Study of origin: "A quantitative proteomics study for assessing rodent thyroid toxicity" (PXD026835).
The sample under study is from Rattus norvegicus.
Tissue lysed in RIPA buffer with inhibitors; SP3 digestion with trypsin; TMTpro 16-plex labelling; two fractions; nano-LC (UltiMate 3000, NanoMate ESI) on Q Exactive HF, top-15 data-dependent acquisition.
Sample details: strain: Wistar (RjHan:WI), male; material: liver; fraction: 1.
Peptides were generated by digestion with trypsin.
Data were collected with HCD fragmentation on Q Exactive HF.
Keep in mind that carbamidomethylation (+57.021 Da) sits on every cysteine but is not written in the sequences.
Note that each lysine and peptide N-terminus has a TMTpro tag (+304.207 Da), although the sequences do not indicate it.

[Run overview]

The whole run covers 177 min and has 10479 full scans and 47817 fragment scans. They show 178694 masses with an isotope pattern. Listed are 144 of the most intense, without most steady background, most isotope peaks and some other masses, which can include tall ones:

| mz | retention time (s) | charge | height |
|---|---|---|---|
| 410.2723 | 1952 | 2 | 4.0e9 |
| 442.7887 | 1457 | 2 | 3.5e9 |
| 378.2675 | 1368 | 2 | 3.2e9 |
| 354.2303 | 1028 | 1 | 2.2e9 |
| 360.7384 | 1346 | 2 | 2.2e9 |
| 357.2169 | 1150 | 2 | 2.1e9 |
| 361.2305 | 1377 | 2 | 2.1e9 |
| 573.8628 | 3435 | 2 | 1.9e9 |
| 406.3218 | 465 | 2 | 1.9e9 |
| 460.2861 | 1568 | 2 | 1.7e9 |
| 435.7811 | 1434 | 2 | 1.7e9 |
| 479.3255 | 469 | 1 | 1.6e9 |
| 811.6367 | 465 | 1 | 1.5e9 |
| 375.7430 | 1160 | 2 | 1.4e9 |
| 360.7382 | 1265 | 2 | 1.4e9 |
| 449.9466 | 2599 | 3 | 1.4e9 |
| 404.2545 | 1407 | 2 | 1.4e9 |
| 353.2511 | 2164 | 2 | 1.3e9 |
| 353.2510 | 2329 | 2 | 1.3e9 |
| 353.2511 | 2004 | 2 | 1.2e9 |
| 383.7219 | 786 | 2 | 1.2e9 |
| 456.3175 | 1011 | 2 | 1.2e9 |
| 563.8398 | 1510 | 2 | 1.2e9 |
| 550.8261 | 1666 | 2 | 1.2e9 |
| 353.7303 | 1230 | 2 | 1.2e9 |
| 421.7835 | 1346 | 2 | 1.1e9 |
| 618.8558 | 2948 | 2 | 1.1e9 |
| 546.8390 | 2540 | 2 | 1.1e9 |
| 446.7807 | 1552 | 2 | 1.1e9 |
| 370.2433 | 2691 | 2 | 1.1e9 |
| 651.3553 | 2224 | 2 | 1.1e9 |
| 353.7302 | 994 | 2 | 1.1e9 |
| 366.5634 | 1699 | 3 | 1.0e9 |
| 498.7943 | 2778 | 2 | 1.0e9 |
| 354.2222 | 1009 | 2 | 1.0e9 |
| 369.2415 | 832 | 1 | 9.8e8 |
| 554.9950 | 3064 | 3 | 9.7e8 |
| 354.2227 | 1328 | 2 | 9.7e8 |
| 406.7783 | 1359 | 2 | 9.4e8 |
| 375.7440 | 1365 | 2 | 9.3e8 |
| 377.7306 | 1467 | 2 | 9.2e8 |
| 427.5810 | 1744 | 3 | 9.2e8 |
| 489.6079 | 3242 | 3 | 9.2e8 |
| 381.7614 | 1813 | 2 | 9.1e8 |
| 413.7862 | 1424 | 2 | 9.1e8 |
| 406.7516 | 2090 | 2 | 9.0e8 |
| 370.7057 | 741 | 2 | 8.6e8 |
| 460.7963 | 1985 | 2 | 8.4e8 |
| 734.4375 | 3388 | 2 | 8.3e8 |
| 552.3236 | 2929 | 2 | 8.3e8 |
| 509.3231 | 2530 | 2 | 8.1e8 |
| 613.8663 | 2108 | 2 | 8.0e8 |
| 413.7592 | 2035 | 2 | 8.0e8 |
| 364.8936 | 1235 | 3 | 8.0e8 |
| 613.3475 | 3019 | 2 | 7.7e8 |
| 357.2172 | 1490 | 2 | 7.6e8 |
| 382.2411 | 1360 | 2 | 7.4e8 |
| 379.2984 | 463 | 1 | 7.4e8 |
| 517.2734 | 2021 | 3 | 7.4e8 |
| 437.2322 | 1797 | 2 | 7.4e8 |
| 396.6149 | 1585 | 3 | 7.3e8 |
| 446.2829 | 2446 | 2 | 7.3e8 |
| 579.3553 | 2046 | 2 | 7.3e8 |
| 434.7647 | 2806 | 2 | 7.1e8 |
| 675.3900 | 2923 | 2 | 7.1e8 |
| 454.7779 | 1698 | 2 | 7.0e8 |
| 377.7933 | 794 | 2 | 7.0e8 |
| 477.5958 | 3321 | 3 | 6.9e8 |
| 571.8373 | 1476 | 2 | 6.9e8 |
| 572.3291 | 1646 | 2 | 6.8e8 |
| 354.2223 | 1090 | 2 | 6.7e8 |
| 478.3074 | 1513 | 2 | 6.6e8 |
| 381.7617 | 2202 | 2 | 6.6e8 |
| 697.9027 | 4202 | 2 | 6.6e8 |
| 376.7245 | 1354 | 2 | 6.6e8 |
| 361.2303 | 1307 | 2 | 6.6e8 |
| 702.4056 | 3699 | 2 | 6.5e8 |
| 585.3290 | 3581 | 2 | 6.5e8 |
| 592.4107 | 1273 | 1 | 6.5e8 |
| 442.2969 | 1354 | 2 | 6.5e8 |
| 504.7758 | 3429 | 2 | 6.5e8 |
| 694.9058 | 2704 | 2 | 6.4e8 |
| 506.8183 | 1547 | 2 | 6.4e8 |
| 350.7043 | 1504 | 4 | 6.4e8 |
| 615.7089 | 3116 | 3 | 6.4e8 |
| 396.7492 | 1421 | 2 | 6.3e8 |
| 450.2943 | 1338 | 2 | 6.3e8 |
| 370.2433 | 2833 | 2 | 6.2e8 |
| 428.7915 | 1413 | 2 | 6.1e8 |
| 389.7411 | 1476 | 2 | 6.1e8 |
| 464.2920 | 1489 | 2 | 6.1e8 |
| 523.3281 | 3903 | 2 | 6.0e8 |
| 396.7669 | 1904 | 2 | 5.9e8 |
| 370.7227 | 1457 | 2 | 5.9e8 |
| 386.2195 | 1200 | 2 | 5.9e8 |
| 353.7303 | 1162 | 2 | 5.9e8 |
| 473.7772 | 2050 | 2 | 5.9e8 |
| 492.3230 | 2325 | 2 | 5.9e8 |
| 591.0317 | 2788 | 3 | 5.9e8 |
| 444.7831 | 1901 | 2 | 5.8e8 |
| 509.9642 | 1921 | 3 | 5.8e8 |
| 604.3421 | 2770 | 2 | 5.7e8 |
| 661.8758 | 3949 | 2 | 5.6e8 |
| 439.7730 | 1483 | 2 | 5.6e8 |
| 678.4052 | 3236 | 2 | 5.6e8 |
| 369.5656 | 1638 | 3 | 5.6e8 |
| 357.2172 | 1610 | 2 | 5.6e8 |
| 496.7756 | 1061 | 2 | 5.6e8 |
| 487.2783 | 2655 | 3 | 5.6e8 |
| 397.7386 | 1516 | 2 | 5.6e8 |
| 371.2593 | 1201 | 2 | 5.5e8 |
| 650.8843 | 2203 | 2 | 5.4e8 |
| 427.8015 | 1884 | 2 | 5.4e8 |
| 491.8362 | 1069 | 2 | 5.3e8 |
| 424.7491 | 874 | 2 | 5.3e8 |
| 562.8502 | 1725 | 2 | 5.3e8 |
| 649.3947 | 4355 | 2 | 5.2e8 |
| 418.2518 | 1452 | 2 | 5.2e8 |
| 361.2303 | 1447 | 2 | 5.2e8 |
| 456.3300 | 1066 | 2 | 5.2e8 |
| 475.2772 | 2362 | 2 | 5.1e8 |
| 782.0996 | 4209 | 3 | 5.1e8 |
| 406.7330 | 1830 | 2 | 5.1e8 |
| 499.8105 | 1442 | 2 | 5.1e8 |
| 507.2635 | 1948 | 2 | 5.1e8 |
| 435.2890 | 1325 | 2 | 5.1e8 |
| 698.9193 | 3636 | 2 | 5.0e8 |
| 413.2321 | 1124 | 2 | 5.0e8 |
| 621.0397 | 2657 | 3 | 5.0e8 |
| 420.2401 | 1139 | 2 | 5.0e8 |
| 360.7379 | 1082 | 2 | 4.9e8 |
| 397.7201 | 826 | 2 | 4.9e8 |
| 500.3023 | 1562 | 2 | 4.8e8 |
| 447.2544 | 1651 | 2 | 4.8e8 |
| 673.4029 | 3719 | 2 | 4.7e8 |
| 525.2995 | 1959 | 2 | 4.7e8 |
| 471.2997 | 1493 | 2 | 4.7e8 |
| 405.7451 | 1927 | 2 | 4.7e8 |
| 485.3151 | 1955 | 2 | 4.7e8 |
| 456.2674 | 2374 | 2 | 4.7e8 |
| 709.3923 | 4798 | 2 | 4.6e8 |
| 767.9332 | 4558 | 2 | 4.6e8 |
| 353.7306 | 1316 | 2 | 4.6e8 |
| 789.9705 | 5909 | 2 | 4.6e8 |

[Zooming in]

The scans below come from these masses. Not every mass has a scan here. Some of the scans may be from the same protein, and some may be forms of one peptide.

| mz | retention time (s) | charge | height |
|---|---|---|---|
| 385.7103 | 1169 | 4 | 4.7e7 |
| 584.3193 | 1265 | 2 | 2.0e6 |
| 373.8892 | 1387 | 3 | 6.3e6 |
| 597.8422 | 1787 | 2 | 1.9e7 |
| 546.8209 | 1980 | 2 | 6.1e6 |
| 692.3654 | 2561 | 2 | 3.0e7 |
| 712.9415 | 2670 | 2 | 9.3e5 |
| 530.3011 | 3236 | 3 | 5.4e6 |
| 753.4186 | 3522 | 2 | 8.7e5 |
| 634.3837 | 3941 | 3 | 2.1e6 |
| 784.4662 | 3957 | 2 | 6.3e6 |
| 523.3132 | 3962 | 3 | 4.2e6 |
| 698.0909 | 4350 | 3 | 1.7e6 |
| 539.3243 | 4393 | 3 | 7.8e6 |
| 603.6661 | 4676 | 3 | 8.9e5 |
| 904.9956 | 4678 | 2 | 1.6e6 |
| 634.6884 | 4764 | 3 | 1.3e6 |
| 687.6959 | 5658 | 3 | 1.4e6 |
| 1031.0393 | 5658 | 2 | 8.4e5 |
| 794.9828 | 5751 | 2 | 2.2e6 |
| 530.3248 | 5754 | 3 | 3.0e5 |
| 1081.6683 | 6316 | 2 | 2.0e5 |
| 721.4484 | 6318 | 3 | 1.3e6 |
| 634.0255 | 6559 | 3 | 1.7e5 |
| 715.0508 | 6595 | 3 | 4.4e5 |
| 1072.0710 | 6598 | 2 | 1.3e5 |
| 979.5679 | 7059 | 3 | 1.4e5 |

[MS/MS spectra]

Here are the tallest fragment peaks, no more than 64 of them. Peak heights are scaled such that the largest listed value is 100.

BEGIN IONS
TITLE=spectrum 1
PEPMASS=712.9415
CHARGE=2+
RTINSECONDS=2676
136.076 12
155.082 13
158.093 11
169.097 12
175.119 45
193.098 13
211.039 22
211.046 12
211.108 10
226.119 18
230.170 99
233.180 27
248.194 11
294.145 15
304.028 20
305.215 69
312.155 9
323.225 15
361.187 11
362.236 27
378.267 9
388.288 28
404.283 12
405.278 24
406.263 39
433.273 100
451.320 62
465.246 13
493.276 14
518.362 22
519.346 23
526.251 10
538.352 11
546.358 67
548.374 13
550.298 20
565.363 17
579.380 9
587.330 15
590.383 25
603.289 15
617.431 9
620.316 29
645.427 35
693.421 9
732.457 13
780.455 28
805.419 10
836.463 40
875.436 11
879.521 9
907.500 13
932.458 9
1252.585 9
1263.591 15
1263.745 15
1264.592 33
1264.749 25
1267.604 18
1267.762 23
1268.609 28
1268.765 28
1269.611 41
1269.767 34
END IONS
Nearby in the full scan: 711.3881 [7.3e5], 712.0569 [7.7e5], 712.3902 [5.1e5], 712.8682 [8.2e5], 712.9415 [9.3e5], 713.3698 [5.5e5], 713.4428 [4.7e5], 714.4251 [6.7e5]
Matched peaks:
- 433.273: b1
- 305.215: cleaved tag
- 546.358: b2
- 451.320: y1
- 645.427: b3
- 780.455: y4
- 405.278: a1
- 518.362: a2
- 565.363: y2
- 732.457: b4
- 879.521: y5
- 617.431: a3
- 693.421: y3
First choice: QLVSQNK
Conf.: confident

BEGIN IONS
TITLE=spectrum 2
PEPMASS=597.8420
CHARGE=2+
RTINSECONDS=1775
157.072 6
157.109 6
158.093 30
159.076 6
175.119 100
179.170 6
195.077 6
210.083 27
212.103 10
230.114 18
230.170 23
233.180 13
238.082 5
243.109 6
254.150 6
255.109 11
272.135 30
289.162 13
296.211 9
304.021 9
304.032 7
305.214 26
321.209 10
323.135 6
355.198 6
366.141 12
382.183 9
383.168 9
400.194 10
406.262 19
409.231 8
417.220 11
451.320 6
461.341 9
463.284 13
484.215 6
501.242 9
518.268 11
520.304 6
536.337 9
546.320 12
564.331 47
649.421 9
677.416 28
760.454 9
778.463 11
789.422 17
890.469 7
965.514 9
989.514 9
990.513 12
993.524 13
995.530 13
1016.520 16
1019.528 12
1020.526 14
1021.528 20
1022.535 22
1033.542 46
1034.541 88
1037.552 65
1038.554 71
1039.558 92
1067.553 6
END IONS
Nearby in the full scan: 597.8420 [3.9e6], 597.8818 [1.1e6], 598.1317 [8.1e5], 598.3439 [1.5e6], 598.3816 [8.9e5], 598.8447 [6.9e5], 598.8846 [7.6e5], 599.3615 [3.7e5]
Matched peaks:
- 175.119: y1
- 564.331: b3
- 272.135: y2-NH3
- 158.093: y1-NH3
- 677.416: b4
- 305.214: cleaved tag
- 406.262: b1
- 789.422: y7
- 289.162: y2
- 463.284: b2
- 546.320: b3-H2O
- 778.463: b5
- 518.268: y4
- 417.220: y3
- 400.194: y3-NH3
- 536.337: a3
- 649.421: a4
- 501.242: y4-NH3
- 760.454: b5-H2O
- 157.109: y1-H2O
First choice: TGTLTQNR
Conf.: confident

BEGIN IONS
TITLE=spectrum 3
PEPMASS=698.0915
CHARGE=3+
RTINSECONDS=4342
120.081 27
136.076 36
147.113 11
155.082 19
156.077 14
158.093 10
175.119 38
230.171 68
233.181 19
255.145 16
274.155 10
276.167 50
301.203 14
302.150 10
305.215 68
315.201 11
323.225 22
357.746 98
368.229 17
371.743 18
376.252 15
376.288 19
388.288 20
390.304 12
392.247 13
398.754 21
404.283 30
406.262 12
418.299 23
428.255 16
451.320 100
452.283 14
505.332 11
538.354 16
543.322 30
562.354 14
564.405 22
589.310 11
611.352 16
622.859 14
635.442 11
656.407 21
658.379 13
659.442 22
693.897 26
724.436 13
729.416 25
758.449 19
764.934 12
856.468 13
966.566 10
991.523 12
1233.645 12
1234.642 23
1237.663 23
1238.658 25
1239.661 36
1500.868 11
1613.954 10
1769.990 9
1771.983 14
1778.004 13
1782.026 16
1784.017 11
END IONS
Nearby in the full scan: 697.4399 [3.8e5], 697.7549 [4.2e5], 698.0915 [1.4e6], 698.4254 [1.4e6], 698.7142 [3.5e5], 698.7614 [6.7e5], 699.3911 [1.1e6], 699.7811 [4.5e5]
Matched peaks:
- 451.320: y1
- 305.215: cleaved tag
- 693.897: b10^2
- 729.416: b11^2
- 564.405: y2
- 758.449: b4-NH3
- 428.255: b5-NH3^2
- 622.859: b8^2
- 658.379: b9^2
- 392.247: b1
- 764.934: b12^2
- 635.442: y3
- 505.332: b2
First choice: SINRPMLQAAAALK
Conf.: confident

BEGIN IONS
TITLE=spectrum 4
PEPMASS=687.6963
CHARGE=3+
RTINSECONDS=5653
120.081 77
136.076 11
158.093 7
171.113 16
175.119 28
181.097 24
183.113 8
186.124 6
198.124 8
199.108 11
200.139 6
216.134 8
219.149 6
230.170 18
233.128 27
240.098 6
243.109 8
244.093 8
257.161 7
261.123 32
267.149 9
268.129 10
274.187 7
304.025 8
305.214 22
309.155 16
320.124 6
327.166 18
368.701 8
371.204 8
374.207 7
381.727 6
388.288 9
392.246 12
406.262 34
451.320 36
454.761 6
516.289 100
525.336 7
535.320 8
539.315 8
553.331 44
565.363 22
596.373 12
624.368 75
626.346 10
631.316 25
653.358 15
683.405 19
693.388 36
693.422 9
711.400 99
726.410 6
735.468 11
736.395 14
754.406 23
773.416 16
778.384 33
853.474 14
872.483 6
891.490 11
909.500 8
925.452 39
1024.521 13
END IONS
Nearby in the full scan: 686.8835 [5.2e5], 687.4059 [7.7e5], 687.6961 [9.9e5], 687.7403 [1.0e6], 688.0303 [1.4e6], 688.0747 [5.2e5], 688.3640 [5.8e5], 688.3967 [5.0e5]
Matched peaks:
- 516.289: y5
- 711.400: b4
- 120.081: immonium F
- 624.368: b3
- 553.331: b2
- 925.452: y8
- 693.388: b4-H2O
- 406.262: b1
- 778.384: y7
- 175.119: y1
- 631.316: y6
- 181.097: internal PT-H2O
- 305.214: cleaved tag
- 683.405: a4
- 327.166: internal PTQ
- 171.113: internal PT-CO
- 309.155: internal PTQ-H2O
- 1024.521: y9
- 596.373: a3
- 199.108: internal PT
- 891.490: b6-H2O
- 243.109: internal GAN
- 535.320: b2-H2O
- 909.500: b6
- 371.204: y3-NH3
- 244.093: internal DGA
- 257.161: y2-NH3
- 158.093: y1-NH3
- 274.187: y2
- 525.336: a2
- 320.124: internal FDG
First choice: TFASPTQVFFDGANVR
Conf.: confident

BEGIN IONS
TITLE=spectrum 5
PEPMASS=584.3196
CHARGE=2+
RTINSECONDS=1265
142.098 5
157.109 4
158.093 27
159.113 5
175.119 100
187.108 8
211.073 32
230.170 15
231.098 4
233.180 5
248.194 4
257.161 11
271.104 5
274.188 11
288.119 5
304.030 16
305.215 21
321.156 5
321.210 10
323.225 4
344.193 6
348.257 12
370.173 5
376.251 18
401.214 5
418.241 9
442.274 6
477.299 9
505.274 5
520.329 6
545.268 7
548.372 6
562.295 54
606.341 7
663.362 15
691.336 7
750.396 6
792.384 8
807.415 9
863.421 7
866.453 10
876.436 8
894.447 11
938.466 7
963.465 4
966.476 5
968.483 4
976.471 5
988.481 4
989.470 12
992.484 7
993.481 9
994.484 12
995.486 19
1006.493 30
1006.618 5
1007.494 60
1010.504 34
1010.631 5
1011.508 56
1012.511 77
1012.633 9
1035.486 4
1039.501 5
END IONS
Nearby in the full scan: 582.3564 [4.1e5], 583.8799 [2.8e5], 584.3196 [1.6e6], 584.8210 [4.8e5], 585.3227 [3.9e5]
Matched peaks:
- 175.119: y1
- 562.295: y6
- 158.093: y1-NH3
- 305.215: cleaved tag
- 376.251: b1
- 663.362: b4
- 348.257: a1
- 894.447: b7
- 257.161: y2-NH3
- 274.188: y2
- 866.453: a7
- 477.299: b2
- 807.415: b6
- 418.241: y4
- 792.384: y8
- 876.436: b7-H2O
- 691.336: y7
- 606.341: b3
- 545.268: y6-NH3
- 344.193: y3-NH3
- 750.396: b5
- 505.274: y5
- 401.214: y4-NH3
- 288.119: internal TEG
- 157.109: y1-H2O
First choice: ATEGSGSVR
Conf.: confident

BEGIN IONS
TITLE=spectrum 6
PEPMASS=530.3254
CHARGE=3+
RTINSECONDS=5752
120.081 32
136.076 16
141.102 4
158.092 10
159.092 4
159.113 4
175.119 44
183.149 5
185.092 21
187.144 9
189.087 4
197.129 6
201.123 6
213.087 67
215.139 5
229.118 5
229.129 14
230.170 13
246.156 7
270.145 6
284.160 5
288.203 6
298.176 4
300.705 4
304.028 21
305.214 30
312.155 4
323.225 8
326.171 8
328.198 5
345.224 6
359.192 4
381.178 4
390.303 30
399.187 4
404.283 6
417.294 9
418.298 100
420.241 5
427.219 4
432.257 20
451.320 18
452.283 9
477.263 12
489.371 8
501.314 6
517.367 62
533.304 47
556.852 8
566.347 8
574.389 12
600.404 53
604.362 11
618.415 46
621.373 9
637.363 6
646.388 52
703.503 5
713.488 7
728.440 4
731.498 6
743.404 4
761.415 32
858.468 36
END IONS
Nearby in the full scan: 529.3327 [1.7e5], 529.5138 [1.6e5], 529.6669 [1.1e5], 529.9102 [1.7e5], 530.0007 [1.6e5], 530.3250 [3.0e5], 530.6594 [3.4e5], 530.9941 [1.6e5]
Matched peaks:
- 418.298: b1
- 213.087: internal PD
- 517.367: b2
- 600.404: b3-H2O
- 646.388: y6
- 533.304: y5
- 618.415: b3
- 175.119: y1
- 858.468: y8
- 761.415: y7
- 390.303: a1
- 305.214: cleaved tag
- 185.092: internal PD-CO
- 432.257: y4
- 229.129: y2-NH3
- 158.092: y1-NH3
- 187.144: internal TL-CO
- 326.171: internal LPD
- 489.371: a2
- 246.156: y2
- 713.488: b4-H2O
- 731.498: b4
- 197.129: internal TL-H2O
- 345.224: y3
- 201.123: internal VT
- 215.139: internal TL
- 703.503: a4
- 328.198: y3-NH3
- 229.118: internal DI
- 359.192: internal TSVA
- 427.219: internal TLPD
- 189.087: internal TS
- 743.404: y7-H2O
First choice: LVTLPDITSVAR
Conf.: confident

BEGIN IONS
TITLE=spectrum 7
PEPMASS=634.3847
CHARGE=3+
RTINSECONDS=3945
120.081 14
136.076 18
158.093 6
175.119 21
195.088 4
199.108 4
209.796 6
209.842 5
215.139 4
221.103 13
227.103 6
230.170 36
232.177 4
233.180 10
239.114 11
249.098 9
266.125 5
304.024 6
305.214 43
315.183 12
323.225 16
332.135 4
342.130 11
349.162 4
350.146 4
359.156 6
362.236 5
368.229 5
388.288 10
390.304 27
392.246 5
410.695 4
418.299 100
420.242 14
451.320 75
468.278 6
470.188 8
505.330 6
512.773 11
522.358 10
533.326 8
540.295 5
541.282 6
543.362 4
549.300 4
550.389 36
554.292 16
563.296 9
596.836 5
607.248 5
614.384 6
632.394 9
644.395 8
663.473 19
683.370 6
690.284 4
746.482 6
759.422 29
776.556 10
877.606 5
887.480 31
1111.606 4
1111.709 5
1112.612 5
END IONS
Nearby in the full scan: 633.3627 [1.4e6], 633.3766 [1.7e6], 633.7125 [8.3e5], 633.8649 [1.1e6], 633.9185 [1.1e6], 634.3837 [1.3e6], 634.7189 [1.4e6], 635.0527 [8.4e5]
Matched peaks:
- 418.299: b1
- 451.320: y1
- 305.214: cleaved tag
- 550.389: y2
- 887.480: b5
- 759.422: b4
- 390.304: a1
- 663.473: y3
- 554.292: b7-H2O^2
- 221.103: internal HT-H2O
- 342.130: internal PED
- 512.773: b6^2
- 239.114: internal HT
- 776.556: y4
- 563.296: b7^2
- 644.395: b3
- 470.188: internal PEDQ
- 227.103: internal PE
- 877.606: y5
- 266.125: internal QH
- 607.248: internal PEDQH
- 215.139: internal TL
- 199.108: internal PE-CO
First choice: IPEDQHTLLVK
Conf.: confident

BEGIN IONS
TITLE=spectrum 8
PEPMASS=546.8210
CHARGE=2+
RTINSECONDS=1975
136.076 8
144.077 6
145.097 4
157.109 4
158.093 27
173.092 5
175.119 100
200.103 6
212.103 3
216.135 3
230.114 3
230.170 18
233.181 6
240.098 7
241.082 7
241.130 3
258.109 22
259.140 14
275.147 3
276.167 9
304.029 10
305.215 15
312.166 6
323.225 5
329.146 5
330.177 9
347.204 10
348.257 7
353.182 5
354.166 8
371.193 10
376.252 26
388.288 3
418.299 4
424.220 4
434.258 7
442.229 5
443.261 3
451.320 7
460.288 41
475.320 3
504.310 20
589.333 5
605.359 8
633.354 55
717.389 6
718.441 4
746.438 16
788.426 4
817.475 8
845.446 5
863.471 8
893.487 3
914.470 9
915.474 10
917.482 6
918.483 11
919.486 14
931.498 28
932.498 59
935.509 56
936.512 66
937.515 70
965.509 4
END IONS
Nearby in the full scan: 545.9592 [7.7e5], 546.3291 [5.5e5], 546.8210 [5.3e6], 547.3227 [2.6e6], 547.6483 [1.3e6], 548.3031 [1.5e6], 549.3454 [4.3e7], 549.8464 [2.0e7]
Matched peaks:
- 175.119: y1
- 633.354: b3
- 460.288: y4
- 158.093: y1-NH3
- 376.252: b1
- 504.310: b2
- 746.438: b4
- 305.215: cleaved tag
- 259.140: y2-NH3
- 371.193: internal QEL
- 347.204: y3
- 330.177: y3-NH3
- 276.167: y2
- 605.359: a3
- 817.475: b5
- 348.257: a1
- 717.389: y6
- 442.229: internal QELA
- 353.182: internal QEL-H2O
- 589.333: y5
- 718.441: a4
- 157.109: y1-H2O
- 443.261: y4-NH3
First choice: AQELATR
Conf.: confident

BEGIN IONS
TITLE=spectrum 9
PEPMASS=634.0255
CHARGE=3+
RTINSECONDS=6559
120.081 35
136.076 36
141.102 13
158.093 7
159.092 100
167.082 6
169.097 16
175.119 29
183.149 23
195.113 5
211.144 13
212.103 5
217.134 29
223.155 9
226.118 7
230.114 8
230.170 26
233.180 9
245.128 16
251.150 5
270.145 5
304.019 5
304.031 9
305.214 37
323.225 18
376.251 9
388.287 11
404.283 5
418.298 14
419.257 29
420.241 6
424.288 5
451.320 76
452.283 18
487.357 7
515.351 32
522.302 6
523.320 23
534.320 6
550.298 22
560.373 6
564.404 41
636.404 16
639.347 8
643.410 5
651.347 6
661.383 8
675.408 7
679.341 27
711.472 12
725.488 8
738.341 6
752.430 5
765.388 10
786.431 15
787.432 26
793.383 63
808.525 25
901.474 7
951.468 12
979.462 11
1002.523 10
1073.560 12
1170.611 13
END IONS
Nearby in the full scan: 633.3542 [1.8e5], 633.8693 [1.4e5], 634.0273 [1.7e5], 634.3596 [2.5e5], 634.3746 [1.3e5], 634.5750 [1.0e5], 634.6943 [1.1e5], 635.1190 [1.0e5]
Matched peaks:
- 159.092: immonium W
- 451.320: y1
- 793.383: b4
- 564.404: y2
- 305.214: cleaved tag
- 120.081: immonium F
- 217.134: internal PF-CO
- 419.257: b1
- 679.341: b3
- 808.525: y4
- 183.149: internal IP-CO
- 550.298: b2
- 245.128: internal PF
- 211.144: internal IP
- 711.472: y3
- 951.468: a5
- 979.462: b5
- 765.388: a4
- 522.302: a2
- 651.347: a3
First choice: NMENWIPFLK
Conf.: confident

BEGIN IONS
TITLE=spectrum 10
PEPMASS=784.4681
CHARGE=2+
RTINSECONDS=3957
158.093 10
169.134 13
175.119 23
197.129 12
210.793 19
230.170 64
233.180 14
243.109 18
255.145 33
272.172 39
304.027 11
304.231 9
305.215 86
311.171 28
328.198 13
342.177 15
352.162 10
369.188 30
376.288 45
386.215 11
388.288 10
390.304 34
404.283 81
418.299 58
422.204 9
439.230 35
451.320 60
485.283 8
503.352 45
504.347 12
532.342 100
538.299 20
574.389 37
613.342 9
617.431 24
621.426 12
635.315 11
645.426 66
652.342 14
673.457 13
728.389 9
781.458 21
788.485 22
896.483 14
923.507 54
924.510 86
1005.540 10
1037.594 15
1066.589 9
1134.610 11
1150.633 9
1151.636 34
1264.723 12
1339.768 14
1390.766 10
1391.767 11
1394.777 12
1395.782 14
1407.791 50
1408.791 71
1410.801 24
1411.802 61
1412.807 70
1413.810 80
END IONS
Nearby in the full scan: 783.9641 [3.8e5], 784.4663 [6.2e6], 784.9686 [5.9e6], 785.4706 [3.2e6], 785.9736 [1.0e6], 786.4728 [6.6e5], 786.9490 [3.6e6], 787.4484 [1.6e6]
Matched peaks:
- 532.342: b2
- 305.215: cleaved tag
- 645.426: b3
- 418.299: b1
- 923.507: y8
- 272.172: y2
- 439.230: internal PVNQ
- 390.304: a1
- 255.145: y2-NH3
- 369.188: y3-NH3
- 311.171: internal PVN
- 617.431: a3
- 175.119: y1
- 538.299: internal PVNQV
- 342.177: internal VNQ
- 652.342: internal PVNQVN
- 504.347: a2
- 386.215: y3
- 158.093: y1-NH3
- 1150.633: y10
- 613.342: y5
- 485.283: y4
First choice: LNIPVNQVNPR
Conf.: confident

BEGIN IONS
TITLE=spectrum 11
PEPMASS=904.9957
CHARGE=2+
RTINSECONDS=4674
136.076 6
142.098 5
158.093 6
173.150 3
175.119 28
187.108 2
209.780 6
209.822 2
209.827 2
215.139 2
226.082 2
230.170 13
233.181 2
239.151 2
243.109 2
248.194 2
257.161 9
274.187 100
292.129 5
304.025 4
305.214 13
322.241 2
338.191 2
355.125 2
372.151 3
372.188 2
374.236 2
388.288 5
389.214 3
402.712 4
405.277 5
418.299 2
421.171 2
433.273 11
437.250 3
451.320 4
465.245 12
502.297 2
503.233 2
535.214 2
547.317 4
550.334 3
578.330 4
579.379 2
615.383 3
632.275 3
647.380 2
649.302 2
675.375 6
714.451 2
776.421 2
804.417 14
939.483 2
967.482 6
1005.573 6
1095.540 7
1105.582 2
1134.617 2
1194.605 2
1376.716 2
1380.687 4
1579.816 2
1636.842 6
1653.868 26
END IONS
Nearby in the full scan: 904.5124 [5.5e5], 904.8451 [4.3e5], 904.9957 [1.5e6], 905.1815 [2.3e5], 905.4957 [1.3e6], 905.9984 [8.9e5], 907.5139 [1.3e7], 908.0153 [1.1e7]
Matched peaks:
- 274.187: y2
- 175.119: y1
- 804.417: b4
- 305.214: cleaved tag
- 433.273: b1
- 257.161: y2-NH3
- 1095.540: b6
- 136.076: immonium Y
- 1005.573: y8
- 158.093: y1-NH3
- 967.482: b5
- 675.375: b3
- 292.129: internal YQ
- 405.277: a1
- 547.317: b2
- 389.214: y3
- 372.151: internal NQE
- 615.383: y5
- 1376.716: y11
- 714.451: y6
- 372.188: y3-NH3
- 776.421: a4
- 243.109: internal NQ
- 647.380: a3
- 421.171: internal QEY
- 1194.605: b7
- 1134.617: y9
- 535.214: internal NQEY
- 502.297: y4
- 939.483: a5
First choice: QNQEYQVLLDVR
Conf.: confident

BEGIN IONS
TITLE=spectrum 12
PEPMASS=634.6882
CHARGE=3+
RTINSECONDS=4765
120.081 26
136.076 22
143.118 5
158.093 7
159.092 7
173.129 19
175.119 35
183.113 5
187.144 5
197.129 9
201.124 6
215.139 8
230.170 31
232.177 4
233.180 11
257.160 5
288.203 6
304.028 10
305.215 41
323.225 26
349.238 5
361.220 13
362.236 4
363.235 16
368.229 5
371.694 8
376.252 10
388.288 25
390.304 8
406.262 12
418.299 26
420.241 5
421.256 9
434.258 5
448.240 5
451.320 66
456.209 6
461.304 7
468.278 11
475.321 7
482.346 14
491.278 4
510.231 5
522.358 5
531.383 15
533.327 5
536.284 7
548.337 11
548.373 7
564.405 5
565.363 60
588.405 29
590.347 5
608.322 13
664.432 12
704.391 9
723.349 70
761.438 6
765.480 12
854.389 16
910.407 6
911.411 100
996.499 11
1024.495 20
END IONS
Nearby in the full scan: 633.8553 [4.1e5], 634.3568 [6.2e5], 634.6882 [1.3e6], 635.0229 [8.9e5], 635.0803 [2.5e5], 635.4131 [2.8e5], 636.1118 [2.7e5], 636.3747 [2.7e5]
Matched peaks:
- 911.411: b6
- 723.349: b4
- 451.320: y1
- 565.363: y2
- 305.215: cleaved tag
- 1024.495: b7
- 854.389: b5
- 608.322: b3
- 664.432: y3
- 406.262: b1
- 765.480: y4
- 548.337: y2-NH3
- 996.499: a7
First choice: TSDDMGLLTVNK
Conf.: confident

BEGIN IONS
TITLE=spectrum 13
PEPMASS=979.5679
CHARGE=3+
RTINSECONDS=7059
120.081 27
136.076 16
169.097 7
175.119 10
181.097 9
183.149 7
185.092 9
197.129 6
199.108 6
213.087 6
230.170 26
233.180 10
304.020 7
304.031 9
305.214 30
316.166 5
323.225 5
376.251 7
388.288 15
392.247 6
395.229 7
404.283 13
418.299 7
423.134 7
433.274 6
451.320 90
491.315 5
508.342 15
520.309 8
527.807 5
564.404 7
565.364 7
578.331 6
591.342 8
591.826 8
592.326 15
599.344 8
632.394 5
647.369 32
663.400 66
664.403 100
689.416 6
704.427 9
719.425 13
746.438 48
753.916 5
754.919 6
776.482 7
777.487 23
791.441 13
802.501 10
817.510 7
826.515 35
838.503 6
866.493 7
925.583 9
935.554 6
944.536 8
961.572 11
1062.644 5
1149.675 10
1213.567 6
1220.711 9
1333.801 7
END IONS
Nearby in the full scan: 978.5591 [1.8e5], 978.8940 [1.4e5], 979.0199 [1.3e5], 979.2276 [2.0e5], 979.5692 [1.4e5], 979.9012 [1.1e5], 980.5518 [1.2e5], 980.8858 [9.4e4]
Matched peaks:
- 746.438: b4
- 826.515: y7
- 647.369: b3
- 305.214: cleaved tag
- 120.081: immonium F
- 1149.675: y10
- 175.119: y1
- 1220.711: y11
- 925.583: y8
- 944.536: b6
- 1333.801: y12
- 433.274: b1
- 1062.644: y9
First choice: QVDVPTLTGAFGILASHVPTLQVLR
Conf.: fairly confident

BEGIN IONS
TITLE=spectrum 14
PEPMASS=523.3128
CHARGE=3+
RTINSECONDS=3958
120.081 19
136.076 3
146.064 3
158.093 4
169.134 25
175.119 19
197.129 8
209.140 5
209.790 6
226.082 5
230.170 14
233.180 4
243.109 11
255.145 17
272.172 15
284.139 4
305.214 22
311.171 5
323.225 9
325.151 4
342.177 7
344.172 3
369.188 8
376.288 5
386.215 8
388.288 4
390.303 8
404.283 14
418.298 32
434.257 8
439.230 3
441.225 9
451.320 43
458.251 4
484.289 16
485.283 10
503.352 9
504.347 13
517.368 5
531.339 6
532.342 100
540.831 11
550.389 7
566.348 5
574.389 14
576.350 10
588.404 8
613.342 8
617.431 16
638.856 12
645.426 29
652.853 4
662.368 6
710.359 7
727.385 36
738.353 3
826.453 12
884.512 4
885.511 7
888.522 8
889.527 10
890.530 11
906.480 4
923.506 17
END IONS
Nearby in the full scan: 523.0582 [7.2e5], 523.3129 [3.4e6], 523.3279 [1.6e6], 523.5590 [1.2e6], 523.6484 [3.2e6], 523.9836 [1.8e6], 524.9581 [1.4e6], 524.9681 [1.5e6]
Same neutral mass as scan 10, at another charge and at about the same time. Recurring here: scan 10's b2, b3, y1, y2, y3, y4, y5 and y8.
Matched peaks:
- 532.342: b2
- 727.385: y6
- 418.298: b1
- 645.426: b3
- 169.134: internal PV-CO
- 305.214: cleaved tag
- 175.119: y1
- 923.506: y8
- 255.145: y2-NH3
- 617.431: a3
- 272.172: y2
- 504.347: a2
- 826.453: y7
- 243.109: internal NQ
- 485.283: y4
- 369.188: y3-NH3
- 613.342: y5
- 390.303: a1
- 386.215: y3
- 197.129: internal PV
- 342.177: internal VNQ
- 710.359: y6-NH3
- 311.171: internal PVN
- 158.093: y1-NH3
- 906.480: y8-NH3
- 439.230: internal PVNQ
First choice: LNIPVNQVNPR
Conf.: confident

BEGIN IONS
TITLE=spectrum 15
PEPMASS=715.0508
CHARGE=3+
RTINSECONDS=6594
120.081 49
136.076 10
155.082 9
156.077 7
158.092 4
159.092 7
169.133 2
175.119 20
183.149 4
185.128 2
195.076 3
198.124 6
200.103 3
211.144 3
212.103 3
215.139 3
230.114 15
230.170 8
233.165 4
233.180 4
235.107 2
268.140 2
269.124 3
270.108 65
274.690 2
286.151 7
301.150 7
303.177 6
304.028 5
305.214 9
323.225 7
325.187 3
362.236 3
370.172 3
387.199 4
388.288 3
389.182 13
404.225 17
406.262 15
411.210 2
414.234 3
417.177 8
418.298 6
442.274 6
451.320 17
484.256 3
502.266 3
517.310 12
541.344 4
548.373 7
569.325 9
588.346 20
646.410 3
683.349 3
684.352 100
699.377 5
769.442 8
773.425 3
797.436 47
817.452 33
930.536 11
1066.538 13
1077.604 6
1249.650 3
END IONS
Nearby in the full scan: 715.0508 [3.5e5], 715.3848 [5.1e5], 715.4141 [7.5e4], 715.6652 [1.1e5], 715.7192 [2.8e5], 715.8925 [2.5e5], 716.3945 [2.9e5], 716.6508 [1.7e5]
Matched peaks:
- 684.352: b3
- 270.108: internal PGD
- 120.081: immonium F
- 797.436: b4
- 817.452: y7
- 175.119: y1
- 588.346: y5
- 404.225: y3
- 230.114: internal TQ
- 406.262: b1
- 1066.538: b7
- 517.310: y4
- 930.536: y8
- 136.076: immonium Y
- 305.214: cleaved tag
- 569.325: b2
- 155.082: internal PG
- 769.442: a4
- 417.177: internal PGDF
- 301.150: internal TQA
- 286.151: y2-NH3
- 303.177: y2
- 1077.604: y9
- 699.377: y6-NH3
- 158.092: y1-NH3
- 387.199: y3-NH3
- 183.149: internal LP-CO
- 1249.650: y11
- 211.144: internal LP
- 215.139: internal LT
- 212.103: internal TQ-H2O
- 414.234: internal LTQA
- 200.103: internal QA
- 185.128: internal AL
First choice: TYDLPGDFLTQALTQR
Conf.: confident

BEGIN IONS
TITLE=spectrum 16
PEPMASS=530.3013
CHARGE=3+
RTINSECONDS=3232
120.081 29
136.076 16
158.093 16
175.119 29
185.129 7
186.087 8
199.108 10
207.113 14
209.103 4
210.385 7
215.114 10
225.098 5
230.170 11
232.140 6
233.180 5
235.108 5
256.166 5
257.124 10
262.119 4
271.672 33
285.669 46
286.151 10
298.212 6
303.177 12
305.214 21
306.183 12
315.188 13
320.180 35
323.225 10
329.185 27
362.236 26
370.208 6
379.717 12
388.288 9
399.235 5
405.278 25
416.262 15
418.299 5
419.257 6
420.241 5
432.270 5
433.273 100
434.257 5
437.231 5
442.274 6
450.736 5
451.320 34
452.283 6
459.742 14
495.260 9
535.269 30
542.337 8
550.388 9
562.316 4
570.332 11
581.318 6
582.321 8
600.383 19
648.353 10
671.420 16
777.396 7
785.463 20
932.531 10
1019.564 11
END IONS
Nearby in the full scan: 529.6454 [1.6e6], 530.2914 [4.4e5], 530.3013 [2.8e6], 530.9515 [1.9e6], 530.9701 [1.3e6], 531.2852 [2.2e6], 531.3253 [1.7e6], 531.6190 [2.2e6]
Matched peaks:
- 433.273: b2
- 285.669: b3^2
- 320.180: b4-H2O^2
- 120.081: immonium F
- 175.119: y1
- 329.185: b4^2
- 362.236: b1
- 405.278: a2
- 305.214: cleaved tag
- 785.463: y8
- 600.383: y6
- 671.420: y7
- 158.093: y1-NH3
- 416.262: y4
- 207.113: internal SF-CO
- 459.742: b6^2
- 303.177: y3
- 1019.564: y10
- 570.332: b3
- 932.531: y9
- 286.151: y3-NH3
- 215.114: y2-NH3
- 257.124: internal NAA
- 495.260: b7^2
- 186.087: internal NA
- 542.337: a3
- 185.129: internal AL
- 232.140: y2
- 298.212: internal ALL
- 370.208: internal NAAL
- 450.736: b6-H2O^2
- 256.166: internal AAL
- 235.108: internal SF
- 399.235: y4-NH3
- 225.098: internal HS
- 209.103: internal AH
- 262.119: internal FN
First choice: GAHSFNAALLAGR
Conf.: confident

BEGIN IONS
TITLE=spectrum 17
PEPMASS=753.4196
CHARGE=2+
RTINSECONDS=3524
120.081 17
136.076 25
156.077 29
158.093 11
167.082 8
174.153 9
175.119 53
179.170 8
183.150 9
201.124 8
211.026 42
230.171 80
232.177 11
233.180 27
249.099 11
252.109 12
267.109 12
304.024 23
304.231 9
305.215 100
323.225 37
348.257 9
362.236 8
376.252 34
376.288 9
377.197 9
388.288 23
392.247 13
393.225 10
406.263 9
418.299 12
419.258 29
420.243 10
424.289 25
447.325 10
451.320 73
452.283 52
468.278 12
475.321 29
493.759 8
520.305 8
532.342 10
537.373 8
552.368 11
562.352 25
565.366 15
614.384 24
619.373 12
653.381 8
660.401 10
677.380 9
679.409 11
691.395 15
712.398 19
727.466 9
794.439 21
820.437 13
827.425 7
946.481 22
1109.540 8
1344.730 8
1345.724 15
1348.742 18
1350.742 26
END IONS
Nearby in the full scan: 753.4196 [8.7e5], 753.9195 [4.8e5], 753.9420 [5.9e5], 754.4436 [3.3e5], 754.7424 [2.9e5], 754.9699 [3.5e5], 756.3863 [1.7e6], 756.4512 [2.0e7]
Matched peaks:
- 305.215: cleaved tag
- 451.320: y1
- 452.283: b1
- 424.289: a1
- 794.439: b4
- 712.398: y3
- 120.081: immonium F
- 565.366: b2
- 552.368: y2
- 679.409: b3
- 537.373: a2
- 827.425: y4
First choice: FINDCTK
Conf.: confident

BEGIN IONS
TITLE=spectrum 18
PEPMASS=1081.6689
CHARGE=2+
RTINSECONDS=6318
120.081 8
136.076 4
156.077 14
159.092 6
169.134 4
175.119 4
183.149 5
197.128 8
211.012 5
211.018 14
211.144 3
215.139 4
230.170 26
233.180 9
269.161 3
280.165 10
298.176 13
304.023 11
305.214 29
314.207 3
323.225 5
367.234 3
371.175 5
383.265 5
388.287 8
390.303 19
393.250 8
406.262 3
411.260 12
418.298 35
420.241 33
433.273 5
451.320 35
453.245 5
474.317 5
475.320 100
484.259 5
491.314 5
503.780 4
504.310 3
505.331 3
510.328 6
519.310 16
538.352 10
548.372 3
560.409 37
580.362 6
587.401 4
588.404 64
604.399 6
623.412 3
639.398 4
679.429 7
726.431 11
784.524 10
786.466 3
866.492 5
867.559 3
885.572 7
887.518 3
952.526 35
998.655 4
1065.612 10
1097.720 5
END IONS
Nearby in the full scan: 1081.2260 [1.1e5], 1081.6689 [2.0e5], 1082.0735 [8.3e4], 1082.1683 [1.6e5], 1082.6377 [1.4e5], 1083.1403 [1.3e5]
Matched peaks:
- 475.320: b2
- 588.404: b3
- 560.409: a3
- 418.298: b1
- 952.526: y6
- 451.320: y1
- 305.214: cleaved tag
- 390.303: a1
- 298.176: internal PVT
- 411.260: internal IPVT
- 726.431: y4
- 784.524: b5
- 538.352: y2
- 1065.612: y7
- 280.165: internal PVT-H2O
- 197.128: internal PV
- 885.572: b6
- 510.328: internal PVTIV
- 1097.720: b8
- 183.149: internal IP-CO
- 639.398: y3
- 169.134: internal PV-CO
- 998.655: b7
- 215.139: internal TI
- 211.144: internal IP
- 867.559: b6-H2O
- 367.234: internal GIPV
- 623.412: internal PVTIVL
- 314.207: internal VTI
First choice: LGIPVTIVLPESTSK
Conf.: confident

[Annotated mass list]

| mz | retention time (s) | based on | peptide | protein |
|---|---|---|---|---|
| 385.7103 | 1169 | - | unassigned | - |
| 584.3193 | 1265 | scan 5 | ATEGSGSVR | Ufl1 |
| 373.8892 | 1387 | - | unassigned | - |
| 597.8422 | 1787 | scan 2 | TGTLTQNR | Atp1a1 (or a close relative) |
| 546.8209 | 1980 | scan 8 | AQELATR | Sdsl |
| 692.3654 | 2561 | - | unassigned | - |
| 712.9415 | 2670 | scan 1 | QLVSQNK | Ufl1 |
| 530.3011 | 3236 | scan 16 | GAHSFNAALLAGR | Sdsl |
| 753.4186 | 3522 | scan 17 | FINDCTK | Ufl1 |
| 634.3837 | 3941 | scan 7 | IPEDQHTLLVK | Ufl1 |
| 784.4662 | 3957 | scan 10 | LNIPVNQVNPR | Atp1a1 |
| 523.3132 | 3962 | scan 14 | LNIPVNQVNPR | Atp1a1 |
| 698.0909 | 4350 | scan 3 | SINRPMLQAAAALK | Ephx2 |
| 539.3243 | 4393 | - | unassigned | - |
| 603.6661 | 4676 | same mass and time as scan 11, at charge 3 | QNQEYQVLLDVR | - |
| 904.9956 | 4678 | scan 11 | QNQEYQVLLDVR | - |
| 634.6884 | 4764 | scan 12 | TSDDMGLLTVNK | Ephx2 |
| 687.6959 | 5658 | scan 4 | TFASPTQVFFDGANVR | Atp5f1d |
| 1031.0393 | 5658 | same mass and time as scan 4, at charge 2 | TFASPTQVFFDGANVR | Atp5f1d |
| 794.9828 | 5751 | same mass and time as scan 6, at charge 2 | LVTLPDITSVAR | Sdsl |
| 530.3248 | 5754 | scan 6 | LVTLPDITSVAR | Sdsl |
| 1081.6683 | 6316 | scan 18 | LGIPVTIVLPESTSK | Sdsl |
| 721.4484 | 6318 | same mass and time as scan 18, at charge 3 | LGIPVTIVLPESTSK | Sdsl |
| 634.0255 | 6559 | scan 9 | NMENWIPFLK | Ephx2 |
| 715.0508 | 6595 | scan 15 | TYDLPGDFLTQALTQR | Ufl1 |
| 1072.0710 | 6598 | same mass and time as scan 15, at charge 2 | TYDLPGDFLTQALTQR | Ufl1 |
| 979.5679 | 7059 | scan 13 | QVDVPTLTGAFGILASHVPTLQVLR | Atp5f1d |

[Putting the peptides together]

- Scans 1, 5, 7, 15 and 17: 5 peptides of E3 UFM1-protein ligase 1 (Ufl1, B2GV24). These scans cover residues 145-160, 368-374, 425-433, 719-729 and 737-743 of its 793 residues.
- Scans 2, 10 and 14: 2 peptides of Sodium/potassium-transporting ATPase subunit alpha-1 (Atp1a1, P06685). These scans cover residues 378-385 and 648-658 of its 1023 residues. 1 of the peptides could also come from a close relative.
- Scans 3, 9 and 12: 3 peptides of Bifunctional epoxide hydrolase 2 (Ephx2, P80299). These scans cover residues 100-113, 409-420 and 505-514 of its 554 residues.
- Scans 4 and 13: 2 peptides of ATP synthase F(1) complex subunit delta, mitochondrial (Atp5f1d, P35434). These scans cover residues 41-81 of its 168 residues.
- Scans 6, 8, 16 and 18: 4 peptides of Serine dehydratase-like (Sdsl, A0A6N3IN21). These scans cover residues 86-100, 127-133 and 203-227 of its 329 residues.